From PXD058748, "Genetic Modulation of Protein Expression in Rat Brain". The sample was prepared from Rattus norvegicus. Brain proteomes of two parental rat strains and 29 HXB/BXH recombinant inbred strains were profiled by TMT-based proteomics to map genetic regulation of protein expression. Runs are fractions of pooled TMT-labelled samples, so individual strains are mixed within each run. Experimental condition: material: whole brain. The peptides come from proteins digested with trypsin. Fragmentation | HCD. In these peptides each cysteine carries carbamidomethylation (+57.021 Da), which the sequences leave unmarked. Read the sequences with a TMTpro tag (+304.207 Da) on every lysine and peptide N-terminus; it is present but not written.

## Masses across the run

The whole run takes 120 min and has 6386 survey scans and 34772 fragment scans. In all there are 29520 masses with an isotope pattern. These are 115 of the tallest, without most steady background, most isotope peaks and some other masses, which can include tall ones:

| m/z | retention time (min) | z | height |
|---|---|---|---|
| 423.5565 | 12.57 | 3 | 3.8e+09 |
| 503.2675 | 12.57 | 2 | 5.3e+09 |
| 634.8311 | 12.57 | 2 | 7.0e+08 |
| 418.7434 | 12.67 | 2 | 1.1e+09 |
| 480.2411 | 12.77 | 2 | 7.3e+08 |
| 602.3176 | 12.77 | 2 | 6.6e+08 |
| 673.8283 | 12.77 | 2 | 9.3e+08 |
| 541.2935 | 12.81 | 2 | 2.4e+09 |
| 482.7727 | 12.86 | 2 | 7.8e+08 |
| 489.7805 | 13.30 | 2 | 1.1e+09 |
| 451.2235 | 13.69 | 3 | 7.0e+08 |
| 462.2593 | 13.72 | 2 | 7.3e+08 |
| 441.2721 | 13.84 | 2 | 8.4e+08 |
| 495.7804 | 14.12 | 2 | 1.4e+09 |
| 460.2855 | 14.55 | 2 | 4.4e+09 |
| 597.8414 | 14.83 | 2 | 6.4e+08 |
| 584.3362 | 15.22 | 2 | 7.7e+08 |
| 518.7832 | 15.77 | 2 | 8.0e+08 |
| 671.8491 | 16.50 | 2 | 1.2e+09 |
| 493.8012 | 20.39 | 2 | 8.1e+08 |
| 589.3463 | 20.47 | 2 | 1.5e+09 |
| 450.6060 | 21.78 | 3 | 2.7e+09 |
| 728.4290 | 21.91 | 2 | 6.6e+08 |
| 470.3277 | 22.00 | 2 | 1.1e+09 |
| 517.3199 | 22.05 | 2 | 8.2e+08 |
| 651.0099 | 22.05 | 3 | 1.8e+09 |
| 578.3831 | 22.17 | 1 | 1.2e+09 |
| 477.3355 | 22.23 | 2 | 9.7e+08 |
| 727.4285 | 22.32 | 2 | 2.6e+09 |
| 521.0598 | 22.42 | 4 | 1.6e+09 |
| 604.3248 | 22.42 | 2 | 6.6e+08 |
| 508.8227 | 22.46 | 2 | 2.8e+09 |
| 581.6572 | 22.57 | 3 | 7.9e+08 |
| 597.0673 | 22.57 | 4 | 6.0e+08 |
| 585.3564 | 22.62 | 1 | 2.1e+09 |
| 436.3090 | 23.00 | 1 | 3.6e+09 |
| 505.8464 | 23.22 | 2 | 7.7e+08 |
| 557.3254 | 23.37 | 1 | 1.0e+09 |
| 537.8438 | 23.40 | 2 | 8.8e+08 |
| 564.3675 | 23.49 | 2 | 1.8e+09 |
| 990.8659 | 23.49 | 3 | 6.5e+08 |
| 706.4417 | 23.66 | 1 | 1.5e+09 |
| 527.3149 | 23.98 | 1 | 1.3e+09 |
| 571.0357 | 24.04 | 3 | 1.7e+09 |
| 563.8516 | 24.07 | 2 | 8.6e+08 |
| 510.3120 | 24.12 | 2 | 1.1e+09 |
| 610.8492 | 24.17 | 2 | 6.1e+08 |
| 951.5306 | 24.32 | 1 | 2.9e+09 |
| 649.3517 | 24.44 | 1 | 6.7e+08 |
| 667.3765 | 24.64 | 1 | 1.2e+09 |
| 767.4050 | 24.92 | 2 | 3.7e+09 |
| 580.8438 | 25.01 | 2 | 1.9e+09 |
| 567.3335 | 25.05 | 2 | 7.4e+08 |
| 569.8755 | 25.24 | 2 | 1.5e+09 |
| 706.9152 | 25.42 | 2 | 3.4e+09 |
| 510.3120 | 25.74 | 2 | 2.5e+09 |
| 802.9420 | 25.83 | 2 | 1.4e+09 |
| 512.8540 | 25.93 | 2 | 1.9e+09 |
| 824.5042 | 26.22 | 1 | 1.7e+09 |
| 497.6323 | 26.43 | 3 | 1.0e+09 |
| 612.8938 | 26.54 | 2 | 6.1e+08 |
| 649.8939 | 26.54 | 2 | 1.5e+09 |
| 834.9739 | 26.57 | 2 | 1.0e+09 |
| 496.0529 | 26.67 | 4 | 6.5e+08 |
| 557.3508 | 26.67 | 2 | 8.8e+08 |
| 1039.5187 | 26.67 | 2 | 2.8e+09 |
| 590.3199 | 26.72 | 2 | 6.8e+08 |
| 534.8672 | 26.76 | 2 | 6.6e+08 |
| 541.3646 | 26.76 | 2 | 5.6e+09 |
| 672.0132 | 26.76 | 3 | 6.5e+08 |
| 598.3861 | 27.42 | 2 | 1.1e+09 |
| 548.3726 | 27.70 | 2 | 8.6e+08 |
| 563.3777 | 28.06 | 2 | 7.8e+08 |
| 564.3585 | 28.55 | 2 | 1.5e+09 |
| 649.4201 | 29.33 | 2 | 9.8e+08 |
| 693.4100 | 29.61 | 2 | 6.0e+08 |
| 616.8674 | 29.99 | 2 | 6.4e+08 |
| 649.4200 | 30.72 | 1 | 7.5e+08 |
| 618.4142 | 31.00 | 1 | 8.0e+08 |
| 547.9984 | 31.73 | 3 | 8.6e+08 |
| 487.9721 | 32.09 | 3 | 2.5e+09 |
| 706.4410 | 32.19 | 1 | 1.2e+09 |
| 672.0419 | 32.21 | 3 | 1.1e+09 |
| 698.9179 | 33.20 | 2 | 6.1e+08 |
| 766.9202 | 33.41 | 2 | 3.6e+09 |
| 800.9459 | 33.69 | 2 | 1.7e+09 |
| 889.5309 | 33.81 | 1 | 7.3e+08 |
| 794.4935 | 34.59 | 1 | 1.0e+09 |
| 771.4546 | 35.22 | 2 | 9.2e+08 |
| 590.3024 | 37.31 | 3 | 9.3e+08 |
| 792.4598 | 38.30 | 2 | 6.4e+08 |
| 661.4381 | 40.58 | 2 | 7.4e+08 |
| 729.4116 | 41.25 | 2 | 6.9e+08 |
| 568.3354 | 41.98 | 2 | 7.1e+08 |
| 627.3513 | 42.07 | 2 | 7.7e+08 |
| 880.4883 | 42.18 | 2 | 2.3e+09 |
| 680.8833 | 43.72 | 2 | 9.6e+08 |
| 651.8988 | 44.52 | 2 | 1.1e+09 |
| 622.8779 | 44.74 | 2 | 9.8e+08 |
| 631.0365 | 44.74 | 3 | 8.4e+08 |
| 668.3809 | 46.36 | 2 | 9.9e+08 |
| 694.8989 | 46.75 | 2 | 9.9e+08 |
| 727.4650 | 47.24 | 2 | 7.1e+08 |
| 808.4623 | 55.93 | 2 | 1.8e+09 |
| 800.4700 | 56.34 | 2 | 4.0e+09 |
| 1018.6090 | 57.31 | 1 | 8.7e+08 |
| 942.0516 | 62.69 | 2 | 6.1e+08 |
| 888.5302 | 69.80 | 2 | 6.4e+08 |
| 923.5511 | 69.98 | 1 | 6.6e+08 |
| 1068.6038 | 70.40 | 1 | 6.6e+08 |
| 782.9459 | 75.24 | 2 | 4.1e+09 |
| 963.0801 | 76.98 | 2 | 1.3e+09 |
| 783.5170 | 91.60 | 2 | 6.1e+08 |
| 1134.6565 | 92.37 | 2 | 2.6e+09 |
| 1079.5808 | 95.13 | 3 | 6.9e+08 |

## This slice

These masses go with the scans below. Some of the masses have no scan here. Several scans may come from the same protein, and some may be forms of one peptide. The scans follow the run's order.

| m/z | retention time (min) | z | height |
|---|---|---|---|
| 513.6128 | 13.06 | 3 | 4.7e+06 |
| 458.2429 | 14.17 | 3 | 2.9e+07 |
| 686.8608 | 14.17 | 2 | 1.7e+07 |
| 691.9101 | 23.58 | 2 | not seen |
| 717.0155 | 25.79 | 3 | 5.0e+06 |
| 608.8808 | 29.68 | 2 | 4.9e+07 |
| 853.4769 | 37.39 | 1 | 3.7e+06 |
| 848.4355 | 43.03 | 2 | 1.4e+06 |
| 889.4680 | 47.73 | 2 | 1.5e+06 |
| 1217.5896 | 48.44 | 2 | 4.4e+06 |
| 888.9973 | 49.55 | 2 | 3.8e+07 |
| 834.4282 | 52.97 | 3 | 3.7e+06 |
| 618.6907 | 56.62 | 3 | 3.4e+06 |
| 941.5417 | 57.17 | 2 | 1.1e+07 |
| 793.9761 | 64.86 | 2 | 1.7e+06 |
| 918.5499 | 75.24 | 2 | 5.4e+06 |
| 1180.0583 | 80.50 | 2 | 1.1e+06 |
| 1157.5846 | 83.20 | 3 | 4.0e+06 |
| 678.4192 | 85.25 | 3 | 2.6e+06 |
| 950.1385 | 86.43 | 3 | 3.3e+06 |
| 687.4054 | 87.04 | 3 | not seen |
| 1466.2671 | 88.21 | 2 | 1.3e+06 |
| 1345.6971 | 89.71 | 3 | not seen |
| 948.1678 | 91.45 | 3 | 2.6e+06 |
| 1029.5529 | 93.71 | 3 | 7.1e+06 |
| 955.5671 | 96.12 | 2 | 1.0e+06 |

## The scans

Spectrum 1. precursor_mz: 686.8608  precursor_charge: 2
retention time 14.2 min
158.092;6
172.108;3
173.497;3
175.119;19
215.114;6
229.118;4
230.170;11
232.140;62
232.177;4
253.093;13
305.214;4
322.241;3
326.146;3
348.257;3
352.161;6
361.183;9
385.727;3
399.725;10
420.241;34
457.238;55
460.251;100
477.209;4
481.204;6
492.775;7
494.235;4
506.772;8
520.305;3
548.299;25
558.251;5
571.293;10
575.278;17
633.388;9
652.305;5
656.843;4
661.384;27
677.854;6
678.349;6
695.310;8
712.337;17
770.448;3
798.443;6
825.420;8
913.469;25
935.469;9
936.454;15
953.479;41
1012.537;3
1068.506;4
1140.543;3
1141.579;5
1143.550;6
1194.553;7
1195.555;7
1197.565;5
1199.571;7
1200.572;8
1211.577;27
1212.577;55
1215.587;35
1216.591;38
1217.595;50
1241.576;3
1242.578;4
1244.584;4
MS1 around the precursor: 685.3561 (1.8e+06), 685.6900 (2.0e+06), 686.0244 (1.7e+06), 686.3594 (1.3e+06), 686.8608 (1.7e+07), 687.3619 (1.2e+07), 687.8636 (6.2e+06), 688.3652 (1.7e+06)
Assigned peaks: 175.119 is y_1 +R, 232.140 is y_2 +G, 361.183 is y_3 +E, 460.251 is y_4 +V, 575.278 is y_5 +D, 712.337 is y_6 +H, 825.420 is y_7 +I, 953.479 is y_8 +Q, 420.241 is b_1 +D, 548.299 is b_2 +Q, 661.384 is b_3 +I, 798.443 is b_4 +H, 399.725 is b_4 2+, 913.469 is b_5 +D, 457.238 is b_5 2+, 1012.537 is b_6 +V, 506.772 is b_6 2+, 1141.579 is b_7 +E, 571.293 is b_7 2+, 158.092 is y_1-NH3, 215.114 is y_2-NH3, 558.251 is y_5-NH3, 695.310 is y_6-NH3, 935.469 is y_8-H2O, 936.454 is y_8-NH3, 520.305 is a_2, 633.388 is a_3, 770.448 is a_4, 677.854 is parent-H2O 2+, 678.349 is parent-NH3 2+, 229.118 is internal VE, 253.093 is internal HD, 352.161 is internal HDV, 481.204 is internal HDVE, 494.235 is internal QIHD, 305.214 is whole tag
Interpretation: DQIHDVEGR (0.99)
Protein: Leucine-rich repeat flightless-interacting protein 2 (Lrrfip2, A0A8I5ZUL9)

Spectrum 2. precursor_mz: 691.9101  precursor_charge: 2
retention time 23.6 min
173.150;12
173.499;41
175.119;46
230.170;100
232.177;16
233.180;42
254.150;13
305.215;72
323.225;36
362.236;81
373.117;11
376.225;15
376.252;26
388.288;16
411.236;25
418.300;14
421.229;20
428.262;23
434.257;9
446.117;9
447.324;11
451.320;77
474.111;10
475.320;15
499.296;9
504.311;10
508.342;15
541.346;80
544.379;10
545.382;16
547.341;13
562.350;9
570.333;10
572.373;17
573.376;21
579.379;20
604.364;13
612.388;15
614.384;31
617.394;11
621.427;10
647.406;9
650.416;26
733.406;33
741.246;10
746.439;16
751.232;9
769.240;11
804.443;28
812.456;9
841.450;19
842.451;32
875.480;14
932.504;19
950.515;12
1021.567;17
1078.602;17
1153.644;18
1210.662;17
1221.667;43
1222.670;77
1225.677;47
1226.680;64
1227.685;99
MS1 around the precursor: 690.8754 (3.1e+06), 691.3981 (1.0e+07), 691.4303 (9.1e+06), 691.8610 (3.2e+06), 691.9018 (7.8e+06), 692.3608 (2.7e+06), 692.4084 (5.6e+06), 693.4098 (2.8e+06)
Assigned peaks: 451.320 is y_1 +K, 579.379 is y_2 +Q, 650.416 is y_3 +A, 362.236 is b_1 +G, 475.320 is b_2 +L, 604.364 is b_3 +E, 733.406 is b_4 +E, 804.443 is b_5 +A, 932.504 is b_6 +Q, 562.350 is y_2-NH3, 447.324 is a_2, 305.215 is whole tag
Interpretation: GLEEAQK (0.99)
Protein: Plexin C1 (Plxnc1, A0A8I5ZKT8)

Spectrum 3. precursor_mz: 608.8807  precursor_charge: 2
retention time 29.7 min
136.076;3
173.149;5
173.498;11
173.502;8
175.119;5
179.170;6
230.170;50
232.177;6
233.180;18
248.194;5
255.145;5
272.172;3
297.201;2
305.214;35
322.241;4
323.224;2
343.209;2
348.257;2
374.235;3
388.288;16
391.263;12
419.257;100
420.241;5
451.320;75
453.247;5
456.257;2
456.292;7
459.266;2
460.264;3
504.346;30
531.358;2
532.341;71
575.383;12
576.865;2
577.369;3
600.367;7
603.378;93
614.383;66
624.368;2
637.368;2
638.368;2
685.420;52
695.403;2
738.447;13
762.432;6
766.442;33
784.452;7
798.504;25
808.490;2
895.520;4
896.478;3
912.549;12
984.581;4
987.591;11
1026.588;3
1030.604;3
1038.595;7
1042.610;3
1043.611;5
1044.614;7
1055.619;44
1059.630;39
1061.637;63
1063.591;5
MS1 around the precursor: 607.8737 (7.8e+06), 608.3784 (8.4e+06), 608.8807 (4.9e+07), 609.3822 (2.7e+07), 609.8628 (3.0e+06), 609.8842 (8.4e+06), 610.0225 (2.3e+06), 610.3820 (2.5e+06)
Assigned peaks: no ion series assigned
Interpretation: no reliable match

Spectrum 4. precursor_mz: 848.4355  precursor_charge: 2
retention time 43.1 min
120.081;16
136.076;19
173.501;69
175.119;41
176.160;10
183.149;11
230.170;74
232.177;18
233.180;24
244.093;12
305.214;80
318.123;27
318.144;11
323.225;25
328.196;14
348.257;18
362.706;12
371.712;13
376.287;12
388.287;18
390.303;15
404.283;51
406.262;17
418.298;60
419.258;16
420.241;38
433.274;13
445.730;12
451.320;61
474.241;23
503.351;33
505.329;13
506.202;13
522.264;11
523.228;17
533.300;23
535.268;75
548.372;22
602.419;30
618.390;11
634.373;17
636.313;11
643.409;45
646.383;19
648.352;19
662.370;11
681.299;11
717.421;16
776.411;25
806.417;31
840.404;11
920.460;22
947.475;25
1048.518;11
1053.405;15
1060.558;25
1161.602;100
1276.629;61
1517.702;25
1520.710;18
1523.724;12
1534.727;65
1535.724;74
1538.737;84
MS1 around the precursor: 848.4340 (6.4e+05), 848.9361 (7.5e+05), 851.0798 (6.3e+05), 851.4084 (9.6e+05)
Assigned peaks: 175.119 is y_1 +R, 523.228 is y_4 +STC, 636.313 is y_5 +L, 806.417 is y_7 +GL, 920.460 is y_8 +N, 1048.518 is y_9 +Q, 1161.602 is y_10 +L, 1276.629 is y_11 +D, 420.241 is b_1 +D, 535.268 is b_2 +D, 648.352 is b_3 +L, 776.411 is b_4 +Q, 947.475 is b_6 +NG, 1060.558 is b_7 +L, 318.123 is y_2-NH3, 506.202 is y_4-NH3, 305.214 is whole tag
Interpretation: DDLQNGLLSTCR (0.99)
Protein: Pleckstrin homology domain containing A5 (Plekha5, E9PTG5)

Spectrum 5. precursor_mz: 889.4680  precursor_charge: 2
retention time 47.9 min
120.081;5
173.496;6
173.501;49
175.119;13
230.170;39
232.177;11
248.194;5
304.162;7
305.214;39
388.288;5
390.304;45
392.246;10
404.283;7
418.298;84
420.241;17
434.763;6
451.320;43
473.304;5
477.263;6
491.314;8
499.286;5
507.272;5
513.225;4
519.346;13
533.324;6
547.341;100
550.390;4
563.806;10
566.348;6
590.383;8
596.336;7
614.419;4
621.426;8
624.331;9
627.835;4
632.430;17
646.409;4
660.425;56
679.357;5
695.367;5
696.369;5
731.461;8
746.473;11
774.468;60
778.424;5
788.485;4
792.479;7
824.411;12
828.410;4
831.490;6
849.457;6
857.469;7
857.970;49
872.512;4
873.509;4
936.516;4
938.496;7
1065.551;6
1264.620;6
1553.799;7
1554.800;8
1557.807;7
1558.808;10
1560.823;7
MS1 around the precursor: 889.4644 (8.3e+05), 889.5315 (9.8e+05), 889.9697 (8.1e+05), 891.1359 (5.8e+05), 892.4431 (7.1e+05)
Assigned peaks: 451.320 is y_1 +K, 566.348 is y_2 +D, 420.241 is b_1 +D, 477.263 is b_2 +G, 624.331 is b_3 +F, 695.367 is b_4 +A, 824.411 is b_5 +E, 1065.551 is b_7 +LQ, 936.516 is y_5-H2O, 392.246 is a_1, 596.336 is a_3, 857.469 is parent-CH4SO 2+, 120.081 is F immonium, 305.214 is whole tag
Interpretation: DGFAELQM[Oxidation]DK (0.90)
Protein: Plexin C1 (Plxnc1, A0A8I5ZKT8)

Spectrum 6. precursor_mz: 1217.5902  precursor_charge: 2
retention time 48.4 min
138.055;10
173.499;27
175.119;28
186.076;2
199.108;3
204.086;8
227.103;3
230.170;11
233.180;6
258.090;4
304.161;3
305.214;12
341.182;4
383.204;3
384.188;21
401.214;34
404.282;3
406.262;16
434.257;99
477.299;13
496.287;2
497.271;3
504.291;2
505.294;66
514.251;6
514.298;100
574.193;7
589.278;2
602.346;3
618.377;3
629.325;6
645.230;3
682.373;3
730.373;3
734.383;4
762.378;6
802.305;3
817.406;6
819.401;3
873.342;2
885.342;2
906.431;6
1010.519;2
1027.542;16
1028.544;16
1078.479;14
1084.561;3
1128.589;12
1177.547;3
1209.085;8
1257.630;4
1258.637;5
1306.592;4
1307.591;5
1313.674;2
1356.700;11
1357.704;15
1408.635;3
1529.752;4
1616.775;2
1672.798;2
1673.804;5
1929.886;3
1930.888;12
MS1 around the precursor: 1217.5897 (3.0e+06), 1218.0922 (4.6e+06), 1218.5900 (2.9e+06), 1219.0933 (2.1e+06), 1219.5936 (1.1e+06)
Assigned peaks: 175.119 is y_1 +R, 304.161 is y_2 +E, 401.214 is y_3 +P, 514.298 is y_4 +I, 629.325 is y_5 +D, 730.373 is y_6 +T, 817.406 is y_7 +S, 1027.542 is y_9 +PL, 1128.589 is y_10 +T, 1257.630 is y_11 +E, 1356.700 is y_12 +V, 1672.798 is y_16, 1929.886 is y_18 +PC, 434.257 is b_1 +E, 505.294 is b_2 +A, 602.346 is b_3 +P, 762.378 is b_4 +C, 819.401 is b_5 +G, 906.431 is b_6 +S, 1078.479 is b_8 +GD, 1177.547 is b_9 +V, 1306.592 is b_10 +E, 383.204 is y_3-H2O, 384.188 is y_3-NH3, 496.287 is y_4-H2O, 497.271 is y_4-NH3, 1010.519 is y_9-NH3, 406.262 is a_1, 477.299 is a_2, 734.383 is a_4, 1209.085 is parent-NH3 2+, 199.108 is internal TP, 227.103 is internal PE, 258.090 is internal PC, 514.251 is internal PLSTD, 574.193 is internal PCGSGD, 305.214 is whole tag, 1028.544 is y_9 13C, 1258.637 is y_11 13C, 1307.591 is b_10 13C, 1357.704 is y_12 13C
Interpretation: EAPCGSGDVETPLSTDIPER (0.99)
Protein: CRACD like (Cracdl, A0A8I6AQQ3)

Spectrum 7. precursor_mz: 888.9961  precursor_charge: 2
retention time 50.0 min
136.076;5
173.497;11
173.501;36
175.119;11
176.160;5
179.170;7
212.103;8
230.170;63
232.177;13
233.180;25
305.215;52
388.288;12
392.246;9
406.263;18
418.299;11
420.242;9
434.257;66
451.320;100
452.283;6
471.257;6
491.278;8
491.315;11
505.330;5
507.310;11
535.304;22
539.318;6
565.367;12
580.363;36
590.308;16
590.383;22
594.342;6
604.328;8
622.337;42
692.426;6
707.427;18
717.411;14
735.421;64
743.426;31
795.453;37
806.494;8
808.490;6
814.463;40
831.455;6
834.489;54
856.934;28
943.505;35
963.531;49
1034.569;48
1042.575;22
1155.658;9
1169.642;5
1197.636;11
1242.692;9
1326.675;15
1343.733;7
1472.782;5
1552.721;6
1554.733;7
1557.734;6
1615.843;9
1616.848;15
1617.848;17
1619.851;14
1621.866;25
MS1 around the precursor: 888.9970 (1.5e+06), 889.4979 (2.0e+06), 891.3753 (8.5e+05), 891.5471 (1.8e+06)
Assigned peaks: 451.320 is y_1 +K, 580.363 is y_2 +E, 743.426 is y_3 +Y, 814.463 is y_4 +A, 943.505 is y_5 +E, 1042.575 is y_6 +V, 1155.658 is y_7 +L, 1242.692 is y_8 +S, 1343.733 is y_9 +T, 434.257 is b_1 +E, 535.304 is b_2 +T, 622.337 is b_3 +S, 735.421 is b_4 +L, 834.489 is b_5 +V, 963.531 is b_6 +E, 1034.569 is b_7 +A, 1197.636 is b_8 +Y, 1326.675 is b_9 +E, 604.328 is b_3-H2O, 717.411 is b_4-H2O, 406.263 is a_1, 507.310 is a_2, 594.342 is a_3, 707.427 is a_4, 806.494 is a_5, 1169.642 is a_8, 136.076 is Y immonium, 305.215 is whole tag
Interpretation: ETSLVEAYEK (0.99)
Protein: Dihydropyrimidinase-related protein 5 (Dpysl5, Q9JHU0)

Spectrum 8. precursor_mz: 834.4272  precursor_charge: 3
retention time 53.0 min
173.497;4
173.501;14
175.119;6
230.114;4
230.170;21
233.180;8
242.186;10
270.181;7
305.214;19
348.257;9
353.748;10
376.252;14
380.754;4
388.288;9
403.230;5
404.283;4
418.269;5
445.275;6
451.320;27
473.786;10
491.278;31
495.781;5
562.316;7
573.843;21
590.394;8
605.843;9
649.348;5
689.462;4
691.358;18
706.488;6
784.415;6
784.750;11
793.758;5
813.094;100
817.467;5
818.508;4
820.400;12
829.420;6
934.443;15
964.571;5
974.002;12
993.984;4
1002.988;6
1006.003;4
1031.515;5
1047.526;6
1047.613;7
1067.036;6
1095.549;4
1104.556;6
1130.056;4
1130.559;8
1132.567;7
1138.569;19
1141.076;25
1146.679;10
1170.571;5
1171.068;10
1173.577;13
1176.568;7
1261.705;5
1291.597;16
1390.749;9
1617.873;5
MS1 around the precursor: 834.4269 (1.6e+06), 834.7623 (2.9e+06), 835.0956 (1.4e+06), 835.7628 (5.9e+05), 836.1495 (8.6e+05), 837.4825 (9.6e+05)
Assigned peaks: 451.320 is y_1 +K, 706.488 is y_3 +VR, 353.748 is y_3 2+, 418.269 is y_4 2+ +E, 964.571 is y_5 +E, 605.843 is y_7 2+ +VM[Oxidation], 784.415 is y_10 2+ +LED, 1006.003 is y_14 2+, 376.252 is b_1 +A, 491.278 is b_2 +D, 562.316 is b_3 +A, 691.358 is b_4 +E, 820.400 is b_5 +E, 934.443 is b_6 +N, 1047.526 is b_7 +L, 1176.568 is b_8 +E, 1291.597 is b_9 +D, 590.394 is y_2-NH3, 689.462 is y_3-NH3, 818.508 is y_4-NH3, 473.786 is y_5-H2O 2+, 1047.613 is y_6-CH4SO, 1146.679 is y_7-CH4SO, 573.843 is y_7-CH4SO 2+, 1261.705 is y_8-CH4SO, 1390.749 is y_9-CH4SO, 1617.873 is y_11-CH4SO, 974.002 is y_14-CH4SO 2+, 348.257 is a_1, 813.094 is parent-CH4SO 3+, 305.214 is whole tag
Interpretation: ADAEENLEDVM[Oxidation]EEVRK (0.99)
Protein: LMBR1 domain containing 2 (Lmbrd2, D3ZUP8)

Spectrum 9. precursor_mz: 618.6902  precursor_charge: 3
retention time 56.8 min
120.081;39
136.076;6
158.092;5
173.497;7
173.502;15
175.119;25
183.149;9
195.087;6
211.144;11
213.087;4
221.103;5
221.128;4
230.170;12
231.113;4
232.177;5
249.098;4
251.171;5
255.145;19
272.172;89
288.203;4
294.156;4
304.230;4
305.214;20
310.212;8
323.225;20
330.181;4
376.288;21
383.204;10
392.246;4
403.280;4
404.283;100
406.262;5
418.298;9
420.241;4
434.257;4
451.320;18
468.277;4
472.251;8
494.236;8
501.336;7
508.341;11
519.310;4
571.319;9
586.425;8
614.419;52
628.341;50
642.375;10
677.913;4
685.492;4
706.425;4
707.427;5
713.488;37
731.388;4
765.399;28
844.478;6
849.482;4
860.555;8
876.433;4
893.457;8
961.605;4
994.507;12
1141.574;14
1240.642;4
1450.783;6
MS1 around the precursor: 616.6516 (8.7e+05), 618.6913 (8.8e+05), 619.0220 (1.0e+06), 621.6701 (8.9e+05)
Assigned peaks: 175.119 is y_1 +R, 272.172 is y_2 +P, 472.251 is y_4 +AE, 571.319 is y_5 +V, 628.341 is y_6 +G, 765.399 is y_7 +H, 383.204 is y_7 2+, 893.457 is y_8 +Q, 994.507 is y_9 +T, 1141.574 is y_10 +F, 1240.642 is y_11 +V, 1450.783 is y_13 +PI, 404.283 is b_1 +V, 501.336 is b_2 +P, 614.419 is b_3 +I, 713.488 is b_4 +V, 860.555 is b_5 +F, 961.605 is b_6 +T, 642.375 is b_9 2+ +QHG, 158.092 is y_1-NH3, 255.145 is y_2-NH3, 876.433 is y_8-NH3, 376.288 is a_1, 586.425 is a_3, 685.492 is a_4, 183.149 is internal PI-CO, 195.087 is internal HG, 211.144 is internal PI, 294.156 is internal HGV, 310.212 is internal PIV, 120.081 is F immonium, 305.214 is whole tag
Interpretation: VPIVFTQHGVAEPR (0.99)
Protein: Vacuolar protein sorting 13 homolog D (Vps13d, A0A8I6GHP9)

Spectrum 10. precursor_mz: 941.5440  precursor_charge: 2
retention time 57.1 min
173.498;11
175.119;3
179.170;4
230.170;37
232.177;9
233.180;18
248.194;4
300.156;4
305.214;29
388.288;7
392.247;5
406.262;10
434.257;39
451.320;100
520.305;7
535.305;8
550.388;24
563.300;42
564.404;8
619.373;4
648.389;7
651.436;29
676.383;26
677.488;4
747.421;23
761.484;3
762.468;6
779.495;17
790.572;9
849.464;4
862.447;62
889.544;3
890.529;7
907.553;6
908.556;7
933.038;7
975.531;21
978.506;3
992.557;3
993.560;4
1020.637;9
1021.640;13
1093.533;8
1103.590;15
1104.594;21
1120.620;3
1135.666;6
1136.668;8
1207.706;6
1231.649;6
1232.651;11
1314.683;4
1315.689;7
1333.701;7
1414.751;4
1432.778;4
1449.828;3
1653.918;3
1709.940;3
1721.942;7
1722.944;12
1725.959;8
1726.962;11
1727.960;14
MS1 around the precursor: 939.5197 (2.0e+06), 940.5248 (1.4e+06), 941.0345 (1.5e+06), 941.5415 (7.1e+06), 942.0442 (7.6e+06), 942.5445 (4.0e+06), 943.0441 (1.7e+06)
Assigned peaks: 451.320 is y_1 +K, 550.388 is y_2 +V, 651.436 is y_3 +T, 779.495 is y_4 +Q, 907.553 is y_5 +Q, 1020.637 is y_6 +L, 1135.666 is y_7 +D, 434.257 is b_1 +E, 563.300 is b_2 +E, 676.383 is b_3 +L, 747.421 is b_4 +A, 862.447 is b_5 +D, 975.531 is b_6 +L, 1103.590 is b_7 +Q, 1231.649 is b_8 +Q, 761.484 is y_4-H2O, 762.468 is y_4-NH3, 889.544 is y_5-H2O, 890.529 is y_5-NH3, 1314.683 is b_9-H2O, 1414.751 is b_10-NH3, 406.262 is a_1, 535.305 is a_2, 648.389 is a_3, 300.156 is internal LAD, 305.214 is whole tag, 1315.689 is b_9-H2O 13C
Interpretation: EELADLQQTVK (0.99)
Protein: Leucine-rich repeat flightless-interacting protein 2 (Lrrfip2, A0A8I5ZUL9)

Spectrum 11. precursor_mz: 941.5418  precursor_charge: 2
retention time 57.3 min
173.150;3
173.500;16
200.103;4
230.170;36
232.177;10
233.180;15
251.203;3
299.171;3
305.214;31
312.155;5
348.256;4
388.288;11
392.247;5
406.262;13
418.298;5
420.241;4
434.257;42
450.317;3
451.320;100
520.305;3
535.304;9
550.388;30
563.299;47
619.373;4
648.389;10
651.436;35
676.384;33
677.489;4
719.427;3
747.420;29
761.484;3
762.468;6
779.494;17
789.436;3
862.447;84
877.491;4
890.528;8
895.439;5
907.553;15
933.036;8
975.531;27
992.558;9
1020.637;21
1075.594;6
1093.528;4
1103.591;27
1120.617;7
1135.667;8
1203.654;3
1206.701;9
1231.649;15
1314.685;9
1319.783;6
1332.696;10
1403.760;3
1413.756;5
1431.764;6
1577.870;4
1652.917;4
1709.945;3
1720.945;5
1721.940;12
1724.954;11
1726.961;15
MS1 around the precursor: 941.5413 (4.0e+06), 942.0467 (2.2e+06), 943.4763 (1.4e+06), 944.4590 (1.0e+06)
The same precursor as scan 10 and at about the same time. Recurring here: that scan's b_8, y_1, y_2, y_3, y_4, y_5, y_6 and y_7.
Assigned peaks: 451.320 is y_1 +K, 550.388 is y_2 +V, 651.436 is y_3 +T, 779.494 is y_4 +Q, 907.553 is y_5 +Q, 1020.637 is y_6 +L, 1135.667 is y_7 +D, 1206.701 is y_8 +A, 1319.783 is y_9 +L, 434.257 is b_1 +E, 563.299 is b_2 +E, 676.384 is b_3 +L, 747.420 is b_4 +A, 862.447 is b_5 +D, 975.531 is b_6 +L, 1103.591 is b_7 +Q, 1231.649 is b_8 +Q, 1332.696 is b_9 +T, 1431.764 is b_10 +V, 761.484 is y_4-H2O, 762.468 is y_4-NH3, 890.528 is y_5-NH3, 1314.685 is b_9-H2O, 1413.756 is b_10-H2O, 406.262 is a_1, 535.304 is a_2, 648.389 is a_3, 719.427 is a_4, 1075.594 is a_7, 1203.654 is a_8, 933.036 is parent-NH3 2+, 305.214 is whole tag
Interpretation: EELADLQQTVK (0.99)
Protein: Leucine-rich repeat flightless-interacting protein 2 (Lrrfip2, A0A8I5ZUL9)

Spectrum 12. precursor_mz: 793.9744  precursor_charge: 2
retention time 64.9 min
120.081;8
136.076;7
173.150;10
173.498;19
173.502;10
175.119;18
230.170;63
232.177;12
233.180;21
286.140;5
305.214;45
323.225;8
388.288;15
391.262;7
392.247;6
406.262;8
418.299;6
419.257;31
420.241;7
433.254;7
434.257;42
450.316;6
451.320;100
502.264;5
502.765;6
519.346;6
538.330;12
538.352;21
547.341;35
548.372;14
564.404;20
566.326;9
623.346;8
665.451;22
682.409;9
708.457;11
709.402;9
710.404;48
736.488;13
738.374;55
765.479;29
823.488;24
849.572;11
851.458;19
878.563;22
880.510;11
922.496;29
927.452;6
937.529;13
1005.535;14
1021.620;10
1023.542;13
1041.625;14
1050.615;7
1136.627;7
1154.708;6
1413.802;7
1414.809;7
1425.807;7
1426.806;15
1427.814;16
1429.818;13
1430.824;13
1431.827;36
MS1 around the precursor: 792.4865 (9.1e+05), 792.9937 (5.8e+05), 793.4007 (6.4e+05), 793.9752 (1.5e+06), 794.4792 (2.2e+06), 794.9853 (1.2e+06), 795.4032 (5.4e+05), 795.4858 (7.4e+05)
Assigned peaks: 451.320 is y_1 +K, 564.404 is y_2 +I, 665.451 is y_3 +T, 736.488 is y_4 +A, 849.572 is y_5 +L, 1021.620 is y_7 +GD, 419.257 is b_1 +N, 566.326 is b_2 +F, 623.346 is b_3 +G, 738.374 is b_4 +D, 851.458 is b_5 +L, 922.496 is b_6 +A, 1023.542 is b_7 +T, 1136.627 is b_8 +I, 1005.535 is b_7-H2O, 391.262 is a_1, 538.330 is a_2, 286.140 is internal GDL, 120.081 is F immonium, 305.214 is whole tag
Interpretation: NFGDLATIK (0.99)
Protein: Macrophage mannose receptor 1 (Mrc1, D3ZD31)

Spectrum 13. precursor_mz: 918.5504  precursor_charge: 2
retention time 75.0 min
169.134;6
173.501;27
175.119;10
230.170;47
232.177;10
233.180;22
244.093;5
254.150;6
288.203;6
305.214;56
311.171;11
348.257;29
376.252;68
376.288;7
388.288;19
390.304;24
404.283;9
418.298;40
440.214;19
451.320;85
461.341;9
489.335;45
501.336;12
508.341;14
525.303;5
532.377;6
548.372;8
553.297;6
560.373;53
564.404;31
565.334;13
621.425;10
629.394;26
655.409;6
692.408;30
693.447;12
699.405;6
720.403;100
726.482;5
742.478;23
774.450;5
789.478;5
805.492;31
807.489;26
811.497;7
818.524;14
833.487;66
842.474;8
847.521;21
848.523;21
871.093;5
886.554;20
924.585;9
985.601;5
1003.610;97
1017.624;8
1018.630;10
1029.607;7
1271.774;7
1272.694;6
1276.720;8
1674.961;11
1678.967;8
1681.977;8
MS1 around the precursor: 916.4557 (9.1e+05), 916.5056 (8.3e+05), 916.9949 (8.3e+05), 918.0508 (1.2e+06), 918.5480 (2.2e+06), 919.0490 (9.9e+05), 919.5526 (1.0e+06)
Assigned peaks: 451.320 is y_1 +K, 564.404 is y_2 +L, 693.447 is y_3 +E, 807.489 is y_4 +N, 1003.610 is y_6 +PV, 1276.720 is y_8 +CI, 376.252 is b_1 +A, 489.335 is b_2 +L, 560.373 is b_3 +A, 720.403 is b_4 +C, 833.487 is b_5 +I, 1029.607 is b_7 +PV, 1272.694 is b_9 +NE, 789.478 is y_4-H2O, 985.601 is y_6-H2O, 348.257 is a_1, 461.341 is a_2, 532.377 is a_3, 692.408 is a_4, 805.492 is a_5, 244.093 is internal NE, 311.171 is internal PVN, 440.214 is internal PVNE, 553.297 is internal PVNEL, 305.214 is whole tag
Interpretation: ALACIPVNELK (0.99)
Protein: Peptide-N(4)-(N-acetyl-beta-glucosaminyl)asparagine amidase (Ngly1, Q5XI55)

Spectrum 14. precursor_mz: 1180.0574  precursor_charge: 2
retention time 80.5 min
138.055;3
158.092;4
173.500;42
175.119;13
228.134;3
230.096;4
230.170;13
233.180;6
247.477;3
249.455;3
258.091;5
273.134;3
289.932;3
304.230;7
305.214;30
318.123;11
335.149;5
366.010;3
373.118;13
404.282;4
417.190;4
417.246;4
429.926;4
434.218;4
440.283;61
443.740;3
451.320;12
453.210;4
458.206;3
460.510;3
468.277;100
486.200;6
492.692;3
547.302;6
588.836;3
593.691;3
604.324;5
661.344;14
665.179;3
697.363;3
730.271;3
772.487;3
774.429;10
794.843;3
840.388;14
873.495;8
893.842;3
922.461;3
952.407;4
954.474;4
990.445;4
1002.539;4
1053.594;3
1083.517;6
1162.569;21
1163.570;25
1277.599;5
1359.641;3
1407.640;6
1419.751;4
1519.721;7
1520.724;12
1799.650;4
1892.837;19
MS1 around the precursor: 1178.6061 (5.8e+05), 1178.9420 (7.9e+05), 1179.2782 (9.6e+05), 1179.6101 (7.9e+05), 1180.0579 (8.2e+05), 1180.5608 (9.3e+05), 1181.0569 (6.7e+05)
Assigned peaks: 175.119 is y_1 +R, 335.149 is y_2 +C, 434.218 is y_3 +V, 547.302 is y_4 +L, 604.324 is y_5 +G, 661.344 is y_6 +G, 774.429 is y_7 +L, 873.495 is y_8 +V, 1002.539 is y_9 +E, 1162.569 is y_10 +C, 1277.599 is y_11 +D, 1519.721 is y_13 +LE, 468.277 is b_1 +Y, 840.388 is b_4 +PCD, 158.092 is y_1-NH3, 318.123 is y_2-NH3, 417.190 is y_3-NH3, 440.283 is a_1, 697.363 is a_3, 228.134 is internal LGG, 230.096 is internal PC-CO, 258.091 is internal PC, 373.118 is internal PCD, 486.200 is internal PCDL, 730.271 is internal PCDLED, 305.214 is whole tag, 1163.570 is y_10 13C, 1520.724 is y_13 13C
Interpretation: YPCDLEDCEVLGGLVCR (0.99)
Protein: FERM domain-containing protein 8 (Frmd8, Q5U2R3)

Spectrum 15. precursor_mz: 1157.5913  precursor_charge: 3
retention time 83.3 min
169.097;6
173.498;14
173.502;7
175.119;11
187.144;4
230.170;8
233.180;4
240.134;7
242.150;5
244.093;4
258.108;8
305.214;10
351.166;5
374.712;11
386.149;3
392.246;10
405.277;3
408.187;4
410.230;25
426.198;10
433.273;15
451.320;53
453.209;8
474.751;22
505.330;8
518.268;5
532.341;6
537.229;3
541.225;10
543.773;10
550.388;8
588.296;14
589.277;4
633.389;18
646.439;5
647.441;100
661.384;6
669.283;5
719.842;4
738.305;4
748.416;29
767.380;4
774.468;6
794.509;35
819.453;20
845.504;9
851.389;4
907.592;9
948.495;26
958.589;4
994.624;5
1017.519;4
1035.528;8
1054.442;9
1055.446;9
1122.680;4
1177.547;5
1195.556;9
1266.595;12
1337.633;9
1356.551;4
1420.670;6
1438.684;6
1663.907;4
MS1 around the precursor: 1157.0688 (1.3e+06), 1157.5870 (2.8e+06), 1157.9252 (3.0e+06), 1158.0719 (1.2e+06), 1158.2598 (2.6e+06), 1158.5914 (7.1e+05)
Assigned peaks: 451.320 is y_1 +K, 550.388 is y_2 +V, 647.441 is y_3 +P, 794.509 is y_4 +F, 907.592 is y_5 +L, 994.624 is y_6 +S, 1122.680 is y_7 +Q, 392.246 is b_1 +S, 505.330 is b_2 +L, 633.389 is b_3 +Q, 748.416 is b_4 +D, 819.453 is b_5 +A, 948.495 is b_6 +E, 1035.528 is b_7 +S, 1195.556 is b_8 +C, 1266.595 is b_9 +A, 1337.633 is b_10 +A, 1438.684 is b_11 +T, 1017.519 is b_7-H2O, 1177.547 is b_8-H2O, 1420.670 is b_11-H2O, 169.097 is internal PA, 240.134 is internal PAA, 242.150 is internal LQ, 244.093 is internal QD, 258.108 is internal QE, 426.198 is internal QEPA, 541.225 is internal PAAGED, 305.214 is whole tag
Interpretation: SLQDAESCAATLQEPAAGEDQSLFPVK (0.99)
Protein: CRACD like (Cracdl, A0A8I6AQQ3)

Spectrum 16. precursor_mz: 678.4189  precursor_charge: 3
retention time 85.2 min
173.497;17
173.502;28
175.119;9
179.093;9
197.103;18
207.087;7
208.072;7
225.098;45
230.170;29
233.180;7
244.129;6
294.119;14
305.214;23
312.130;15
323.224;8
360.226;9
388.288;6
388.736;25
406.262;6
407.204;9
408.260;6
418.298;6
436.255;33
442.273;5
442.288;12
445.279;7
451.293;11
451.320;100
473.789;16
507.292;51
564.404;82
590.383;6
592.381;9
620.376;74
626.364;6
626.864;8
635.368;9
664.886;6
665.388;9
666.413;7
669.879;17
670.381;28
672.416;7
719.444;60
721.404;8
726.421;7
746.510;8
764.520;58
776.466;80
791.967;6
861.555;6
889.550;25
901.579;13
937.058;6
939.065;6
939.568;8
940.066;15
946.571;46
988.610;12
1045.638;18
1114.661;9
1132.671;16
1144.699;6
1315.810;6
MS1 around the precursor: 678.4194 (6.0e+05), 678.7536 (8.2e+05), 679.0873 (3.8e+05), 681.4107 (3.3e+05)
Assigned peaks: 451.320 is y_1 +K, 564.404 is y_2 +L, 764.520 is y_4 +SI, 901.579 is y_5 +H, 451.293 is y_5 2+, 988.610 is y_6 +S, 1144.699 is y_8 +GV, 436.255 is b_1 +M, 507.292 is b_2 +A, 620.376 is b_3 +L, 719.444 is b_4 +V, 776.466 is b_5 +G, 889.550 is b_6 +L, 946.571 is b_7 +G, 1045.638 is b_8 +V, 1132.671 is b_9 +S, 635.368 is b_10 2+ +H, 791.967 is b_13 2+ +SIL, 746.510 is y_4-H2O, 442.288 is y_5-H2O 2+, 1114.661 is b_9-H2O, 626.364 is b_10-H2O 2+, 669.879 is b_11-H2O 2+, 726.421 is b_12-H2O 2+, 408.260 is a_1, 592.381 is a_3, 861.555 is a_6, 672.416 is parent-H2O 3+, 197.103 is internal SH-CO, 207.087 is internal SH-H2O, 225.098 is internal SH, 244.129 is internal GVS, 294.119 is internal SHS-H2O, 312.130 is internal SHS, 305.214 is whole tag, 626.864 is b_10-H2O 2+ 13C, 670.381 is b_11-H2O 2+ 13C
Interpretation: MALVGLGVSHSILK (0.99)
Protein: Cytochrome b-c1 complex subunit 2, mitochondrial (Uqcrc2, P32551)

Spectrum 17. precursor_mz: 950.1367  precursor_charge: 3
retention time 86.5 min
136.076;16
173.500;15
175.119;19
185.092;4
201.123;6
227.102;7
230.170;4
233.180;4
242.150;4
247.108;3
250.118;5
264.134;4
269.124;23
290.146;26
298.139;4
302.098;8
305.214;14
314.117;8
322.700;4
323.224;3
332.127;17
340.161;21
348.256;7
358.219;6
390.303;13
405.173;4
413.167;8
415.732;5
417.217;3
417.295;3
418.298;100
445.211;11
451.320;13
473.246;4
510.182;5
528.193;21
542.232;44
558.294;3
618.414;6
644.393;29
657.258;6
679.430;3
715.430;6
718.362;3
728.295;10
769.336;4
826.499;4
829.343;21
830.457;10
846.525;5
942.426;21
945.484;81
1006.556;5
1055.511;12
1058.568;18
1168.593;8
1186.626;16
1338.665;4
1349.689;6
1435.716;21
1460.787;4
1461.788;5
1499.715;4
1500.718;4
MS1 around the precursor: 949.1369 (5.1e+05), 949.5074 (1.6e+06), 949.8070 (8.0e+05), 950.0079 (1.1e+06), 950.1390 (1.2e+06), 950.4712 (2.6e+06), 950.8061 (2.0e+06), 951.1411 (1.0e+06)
Assigned peaks: 175.119 is y_1 +R, 290.146 is y_2 +D, 405.173 is y_3 +D, 542.232 is y_4 +H, 657.258 is y_5 +D, 728.295 is y_6 +A, 829.343 is y_7 +T, 942.426 is y_8 +L, 1055.511 is y_9 +L, 1168.593 is y_10 +L, 1499.715 is y_13 +PSM[Oxidation], 418.298 is b_1 +L, 644.393 is b_3 +PE, 715.430 is b_4 +A, 830.457 is b_5 +D, 945.484 is b_6 +D, 1058.568 is b_7 +I, 1186.626 is b_8 +Q, 1349.689 is b_9 +Y, 1338.665 is y_12-CH4SO, 1435.716 is y_13-CH4SO, 390.303 is a_1, 185.092 is internal PS, 227.102 is internal PE, 242.150 is internal IQ, 298.139 is internal PEA, 302.098 is internal ADD, 314.117 is internal PSM[Oxidation]-H2O, 332.127 is internal PSM[Oxidation], 413.167 is internal PEAD, 445.211 is internal PSM[Oxidation]L, 528.193 is internal PEADD, 558.294 is internal PSM[Oxidation]LL, 136.076 is Y immonium, 305.214 is whole tag, 1500.718 is y_13 13C
Interpretation: LPEADDIQYPSM[Oxidation]LLLTADHDDR (0.99)
Protein: Prolyl endopeptidase (Prep, O70196)

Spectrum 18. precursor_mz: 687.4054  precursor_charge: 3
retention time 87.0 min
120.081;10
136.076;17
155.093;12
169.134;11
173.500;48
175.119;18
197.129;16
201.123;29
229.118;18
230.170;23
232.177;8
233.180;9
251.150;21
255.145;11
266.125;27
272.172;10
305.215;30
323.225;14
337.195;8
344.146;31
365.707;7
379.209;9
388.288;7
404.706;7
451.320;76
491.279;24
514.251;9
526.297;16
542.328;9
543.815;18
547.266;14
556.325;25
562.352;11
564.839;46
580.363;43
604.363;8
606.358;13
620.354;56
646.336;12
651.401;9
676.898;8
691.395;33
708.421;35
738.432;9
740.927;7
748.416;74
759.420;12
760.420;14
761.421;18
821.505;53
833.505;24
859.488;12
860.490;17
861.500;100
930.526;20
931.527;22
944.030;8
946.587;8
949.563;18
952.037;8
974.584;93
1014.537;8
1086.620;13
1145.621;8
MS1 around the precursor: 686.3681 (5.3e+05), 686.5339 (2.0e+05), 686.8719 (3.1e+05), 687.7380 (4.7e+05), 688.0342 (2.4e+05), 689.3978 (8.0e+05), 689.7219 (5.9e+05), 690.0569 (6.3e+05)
Assigned peaks: 451.320 is y_1 +K, 580.363 is y_2 +E, 708.421 is y_3 +Q, 821.505 is y_4 +L, 949.563 is y_5 +Q, 1086.620 is y_6 +H, 543.815 is y_6 2+, 491.279 is b_2 +GE, 604.363 is b_3 +L, 691.395 is b_4 +S, 748.416 is b_5 +G, 861.500 is b_6 +L, 974.584 is b_7 +L, 556.325 is b_8 2+ +H, 620.354 is b_9 2+ +Q, 676.898 is b_10 2+ +L, 740.927 is b_11 2+ +Q, 562.352 is y_2-H2O, 833.505 is a_6, 946.587 is a_7, 201.123 is internal LS, 251.150 is internal LH, 266.125 is internal HQ, 379.209 is internal LHQ, 305.215 is whole tag
Interpretation: GELSGLLHQLQEK (0.99)
Protein: Kinectin 1 (Ktn1, A0A8I6A4W2)

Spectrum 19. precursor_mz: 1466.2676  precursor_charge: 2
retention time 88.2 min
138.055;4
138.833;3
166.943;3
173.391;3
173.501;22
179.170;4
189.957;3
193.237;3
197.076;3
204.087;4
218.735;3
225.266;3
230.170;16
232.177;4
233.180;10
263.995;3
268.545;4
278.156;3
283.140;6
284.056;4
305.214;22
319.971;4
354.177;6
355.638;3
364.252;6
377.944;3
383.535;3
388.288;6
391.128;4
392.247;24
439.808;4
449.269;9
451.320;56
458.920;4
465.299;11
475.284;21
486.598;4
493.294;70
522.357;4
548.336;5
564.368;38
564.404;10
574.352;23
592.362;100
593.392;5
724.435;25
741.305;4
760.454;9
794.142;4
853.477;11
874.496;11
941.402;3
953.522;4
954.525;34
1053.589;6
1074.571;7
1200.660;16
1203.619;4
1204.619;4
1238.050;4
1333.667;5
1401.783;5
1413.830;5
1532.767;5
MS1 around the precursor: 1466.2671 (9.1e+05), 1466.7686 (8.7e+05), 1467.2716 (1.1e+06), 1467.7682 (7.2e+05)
Assigned peaks: 451.320 is y_1 +K, 564.404 is y_2 +I, 724.435 is y_3 +C, 853.477 is y_4 +E, 954.525 is y_5 +T, 1053.589 is y_6 +V, 1200.660 is y_7 +F, 392.247 is b_1 +S, 493.294 is b_2 +T, 592.362 is b_3 +V, 760.454 is b_5 +PA, 874.496 is b_6 +N, 1074.571 is b_8 +AE, 1203.619 is b_9 +E, 475.284 is b_2-H2O, 574.352 is b_3-H2O, 364.252 is a_1, 465.299 is a_2, 564.368 is a_3, 283.140 is internal PAN, 354.177 is internal PANA, 391.128 is internal TEC, 305.214 is whole tag, 1204.619 is b_9 13C
Interpretation: STVPANAEEEAQSLFVTECIK (0.99)
Protein: Dedicator of cytokinesis 9 (Dock9, F1LSM8)

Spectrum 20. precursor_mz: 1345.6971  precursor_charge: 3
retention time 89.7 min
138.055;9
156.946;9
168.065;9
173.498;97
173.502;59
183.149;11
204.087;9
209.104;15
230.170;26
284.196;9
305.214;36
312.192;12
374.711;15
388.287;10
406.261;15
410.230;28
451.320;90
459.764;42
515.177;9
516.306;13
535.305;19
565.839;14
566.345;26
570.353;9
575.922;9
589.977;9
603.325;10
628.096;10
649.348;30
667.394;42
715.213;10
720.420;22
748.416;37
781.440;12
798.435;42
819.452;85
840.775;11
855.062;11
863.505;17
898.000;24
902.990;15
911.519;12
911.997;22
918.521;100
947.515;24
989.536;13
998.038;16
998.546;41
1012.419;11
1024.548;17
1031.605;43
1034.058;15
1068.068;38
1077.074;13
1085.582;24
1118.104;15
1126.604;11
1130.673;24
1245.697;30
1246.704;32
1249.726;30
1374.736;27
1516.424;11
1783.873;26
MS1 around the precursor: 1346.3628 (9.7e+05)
Assigned peaks: 451.320 is y_1 +K, 566.345 is y_2 +D, 667.394 is y_3 +T, 798.435 is y_4 +M, 911.519 is y_5 +L, 998.546 is y_6 +S, 1085.582 is y_7 +S, 1783.873 is y_14, 406.261 is b_1 +T, 535.305 is b_2 +E, 649.348 is b_3 +N, 748.416 is b_4 +V, 819.452 is b_5 +A, 918.521 is b_6 +V, 1031.605 is b_7 +L, 1130.673 is b_8 +V, 1245.697 is b_9 +D, 1374.736 is b_10 +E, 911.997 is b_14 2+, 947.515 is b_15 2+ +A, 998.038 is b_16 2+ +T, 1077.074 is b_18 2+ +AS, 1126.604 is b_19 2+ +V, 902.990 is b_14-H2O 2+, 1024.548 is b_17-H2O 2+, 1068.068 is b_18-H2O 2+, 1118.104 is b_19-NH3 2+, 720.420 is a_4, 209.104 is internal HA, 284.196 is internal AVL, 312.192 is internal PLT, 305.214 is whole tag, 1246.704 is b_9 13C
Interpretation: TENVAVLVDEPLTHATASVPSVDNADSSLMTDK (0.99)
Protein: Kinectin 1 (Ktn1, A0A8I6A4W2)

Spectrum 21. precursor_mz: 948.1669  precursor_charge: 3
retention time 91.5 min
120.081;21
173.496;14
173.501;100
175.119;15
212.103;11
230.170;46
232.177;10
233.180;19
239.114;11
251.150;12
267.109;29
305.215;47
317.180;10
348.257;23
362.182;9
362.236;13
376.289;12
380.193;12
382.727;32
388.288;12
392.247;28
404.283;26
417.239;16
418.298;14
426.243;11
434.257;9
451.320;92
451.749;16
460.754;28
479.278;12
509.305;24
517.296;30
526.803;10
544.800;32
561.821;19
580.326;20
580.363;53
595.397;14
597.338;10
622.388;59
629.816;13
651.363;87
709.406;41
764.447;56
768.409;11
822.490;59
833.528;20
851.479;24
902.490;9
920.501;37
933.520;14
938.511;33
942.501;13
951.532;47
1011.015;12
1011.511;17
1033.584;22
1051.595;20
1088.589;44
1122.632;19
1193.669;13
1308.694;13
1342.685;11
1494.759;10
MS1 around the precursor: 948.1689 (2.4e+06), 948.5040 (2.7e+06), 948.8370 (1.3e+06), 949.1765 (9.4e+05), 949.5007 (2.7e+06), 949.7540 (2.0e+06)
Assigned peaks: 451.320 is y_1 +K, 580.363 is y_2 +E, 709.406 is y_3 +E, 822.490 is y_4 +L, 951.532 is y_5 +E, 1088.589 is y_6 +H, 544.800 is y_6 2+, 392.247 is b_1 +S, 479.278 is b_2 +S, 580.326 is b_3 +T, 651.363 is b_4 +A, 764.447 is b_5 +I, 851.479 is b_6 +S, 938.511 is b_7 +S, 1051.595 is b_8 +I, 1122.632 is b_9 +A, 1193.669 is b_10 +A, 1308.694 is b_11 +D, 1494.759 is b_13 +GE, 1011.015 is b_17 2+, 933.520 is y_5-H2O, 920.501 is b_7-H2O, 1033.584 is b_8-H2O, 942.501 is parent-NH3 3+, 239.114 is internal HE-CO, 251.150 is internal LH, 267.109 is internal HE, 362.182 is internal LHE-H2O, 380.193 is internal LHE, 120.081 is F immonium, 305.215 is whole tag, 1011.511 is b_17 2+ 13C
Interpretation: SSTAISSIAADGEFLHELEEK (0.99)
Protein: Nuclear pore complex protein Nup155 (Nup155, P37199)

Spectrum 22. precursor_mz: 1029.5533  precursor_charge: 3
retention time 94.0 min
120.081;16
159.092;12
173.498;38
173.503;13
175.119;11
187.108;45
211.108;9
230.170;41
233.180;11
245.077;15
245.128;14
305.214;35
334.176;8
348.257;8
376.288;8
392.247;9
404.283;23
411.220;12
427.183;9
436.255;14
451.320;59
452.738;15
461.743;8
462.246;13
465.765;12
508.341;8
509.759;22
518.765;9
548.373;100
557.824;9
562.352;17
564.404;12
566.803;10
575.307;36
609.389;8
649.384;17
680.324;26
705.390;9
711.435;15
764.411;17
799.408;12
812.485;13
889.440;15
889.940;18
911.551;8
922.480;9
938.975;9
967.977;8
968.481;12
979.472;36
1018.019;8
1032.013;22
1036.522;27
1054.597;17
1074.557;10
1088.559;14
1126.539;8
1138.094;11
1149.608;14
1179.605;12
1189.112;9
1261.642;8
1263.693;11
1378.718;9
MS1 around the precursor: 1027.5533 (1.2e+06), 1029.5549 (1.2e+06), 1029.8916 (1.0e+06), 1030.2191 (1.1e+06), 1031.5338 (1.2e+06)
Assigned peaks: 451.320 is y_1 +K, 548.373 is y_2 +P, 711.435 is y_3 +Y, 812.485 is y_4 +T, 911.551 is y_5 +V, 1054.597 is y_15 2+, 436.255 is b_1 +M, 680.324 is b_3 +ED, 979.472 is b_6 +IAD, 1126.539 is b_7 +F, 889.440 is b_13 2+, 938.975 is b_14 2+ +V, 1032.013 is b_15 2+ +W, 1088.559 is b_16 2+ +I, 1138.094 is b_17 2+ +V, 1179.605 is b_18-H2O 2+, 1261.642 is b_19-NH3 2+, 120.081 is F immonium, 159.092 is W immonium, 305.214 is whole tag, 889.940 is b_13 2+ 13C
Interpretation: MEDIADFPVRPSDVWIVTYPK (0.99)
Protein: Sulfotransferase 4A1 (Sult4a1, P63047)

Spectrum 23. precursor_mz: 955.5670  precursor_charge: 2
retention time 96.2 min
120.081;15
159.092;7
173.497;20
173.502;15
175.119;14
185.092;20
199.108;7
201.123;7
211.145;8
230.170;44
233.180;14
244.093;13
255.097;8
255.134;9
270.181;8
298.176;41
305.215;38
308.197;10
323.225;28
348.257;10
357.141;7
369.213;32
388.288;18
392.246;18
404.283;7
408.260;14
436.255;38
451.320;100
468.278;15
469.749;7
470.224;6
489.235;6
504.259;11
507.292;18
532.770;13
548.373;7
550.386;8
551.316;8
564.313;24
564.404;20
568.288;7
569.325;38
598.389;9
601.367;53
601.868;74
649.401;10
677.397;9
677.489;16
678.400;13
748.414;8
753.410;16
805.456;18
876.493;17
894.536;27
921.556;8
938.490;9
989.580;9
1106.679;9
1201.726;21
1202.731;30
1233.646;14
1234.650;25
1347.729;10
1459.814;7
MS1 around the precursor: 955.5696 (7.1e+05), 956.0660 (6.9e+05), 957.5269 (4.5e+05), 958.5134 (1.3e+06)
Assigned peaks: 451.320 is y_1 +K, 564.404 is y_2 +I, 677.489 is y_3 +I, 921.556 is y_5 +ED, 436.255 is b_1 +M, 507.292 is b_2 +A, 564.313 is b_3 +G, 677.397 is b_4 +L, 805.456 is b_5 +Q, 876.493 is b_6 +A, 989.580 is b_7 +L, 1233.646 is b_9 +ED, 1459.814 is b_11 +II, 408.260 is a_1, 649.401 is a_4, 305.215 is whole tag
Interpretation: MAGLQALEDIIK (0.99)
Protein: HEAT repeat containing 5B (Heatr5b, A0ABK0LGW6)

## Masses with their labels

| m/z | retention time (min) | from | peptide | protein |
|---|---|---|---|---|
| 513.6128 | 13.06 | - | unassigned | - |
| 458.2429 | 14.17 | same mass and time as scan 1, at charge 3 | DQIHDVEGR | Lrrfip2 |
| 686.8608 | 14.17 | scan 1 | DQIHDVEGR | Lrrfip2 |
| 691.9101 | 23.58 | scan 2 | GLEEAQK | Plxnc1 |
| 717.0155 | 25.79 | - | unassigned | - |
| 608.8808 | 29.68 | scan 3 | unassigned | - |
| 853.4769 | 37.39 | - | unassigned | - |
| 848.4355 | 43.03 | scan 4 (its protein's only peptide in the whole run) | DDLQNGLLSTCR | Plekha5 (rests on one peptide) |
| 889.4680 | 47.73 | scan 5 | DGFAELQM[Oxidation]DK | Plxnc1 |
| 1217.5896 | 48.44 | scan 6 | EAPCGSGDVETPLSTDIPER | Cracdl |
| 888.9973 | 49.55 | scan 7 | ETSLVEAYEK | Dpysl5 |
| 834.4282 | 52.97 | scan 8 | ADAEENLEDVM[Oxidation]EEVRK | Lmbrd2 |
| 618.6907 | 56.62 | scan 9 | VPIVFTQHGVAEPR | Vps13d |
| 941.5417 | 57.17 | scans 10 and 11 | EELADLQQTVK | Lrrfip2 |
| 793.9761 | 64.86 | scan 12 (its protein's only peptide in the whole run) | NFGDLATIK | Mrc1 (rests on one peptide) |
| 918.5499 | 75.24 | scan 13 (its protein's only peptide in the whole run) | ALACIPVNELK | Ngly1 (rests on one peptide) |
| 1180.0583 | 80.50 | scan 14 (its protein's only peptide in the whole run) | YPCDLEDCEVLGGLVCR | Frmd8 (rests on one peptide) |
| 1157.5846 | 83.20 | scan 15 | SLQDAESCAATLQEPAAGEDQSLFPVK | Cracdl |
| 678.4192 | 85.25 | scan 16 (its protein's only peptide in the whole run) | MALVGLGVSHSILK | Uqcrc2 (rests on one peptide) |
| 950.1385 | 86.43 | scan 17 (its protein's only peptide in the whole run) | LPEADDIQYPSM[Oxidation]LLLTADHDDR | Prep (rests on one peptide) |
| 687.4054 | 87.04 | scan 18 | GELSGLLHQLQEK | Ktn1 |
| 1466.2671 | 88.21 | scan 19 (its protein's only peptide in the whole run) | STVPANAEEEAQSLFVTECIK | Dock9 (rests on one peptide) |
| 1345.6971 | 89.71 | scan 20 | TENVAVLVDEPLTHATASVPSVDNADSSLMTDK | Ktn1 |
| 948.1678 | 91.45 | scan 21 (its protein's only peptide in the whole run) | SSTAISSIAADGEFLHELEEK | Nup155 (rests on one peptide) |
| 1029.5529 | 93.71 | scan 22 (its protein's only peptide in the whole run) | MEDIADFPVRPSDVWIVTYPK | Sult4a1 (rests on one peptide) |
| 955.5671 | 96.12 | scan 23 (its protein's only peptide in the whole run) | MAGLQALEDIIK | Heatr5b (rests on one peptide) |

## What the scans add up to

- Scans 1, 10 and 11: 2 peptides of Leucine-rich repeat flightless-interacting protein 2 (Lrrfip2, A0A8I5ZUL9). These scans cover residues 379-387 and 536-546 of its 748 residues.
- Scans 2 and 5: 2 peptides of Plexin C1 (Plxnc1, A0A8I5ZKT8). These scans cover residues 1185-1194 and 1735-1741 of its 1759 residues.
- Scans 6 and 15: 2 peptides of CRACD like (Cracdl, A0A8I6AQQ3). These scans cover residues 421-440 and 851-877 of its 1160 residues.
- Scans 18 and 20: 2 peptides of Kinectin 1 (Ktn1, A0A8I6A4W2). These scans cover residues 218-250 and 327-339 of its 1325 residues.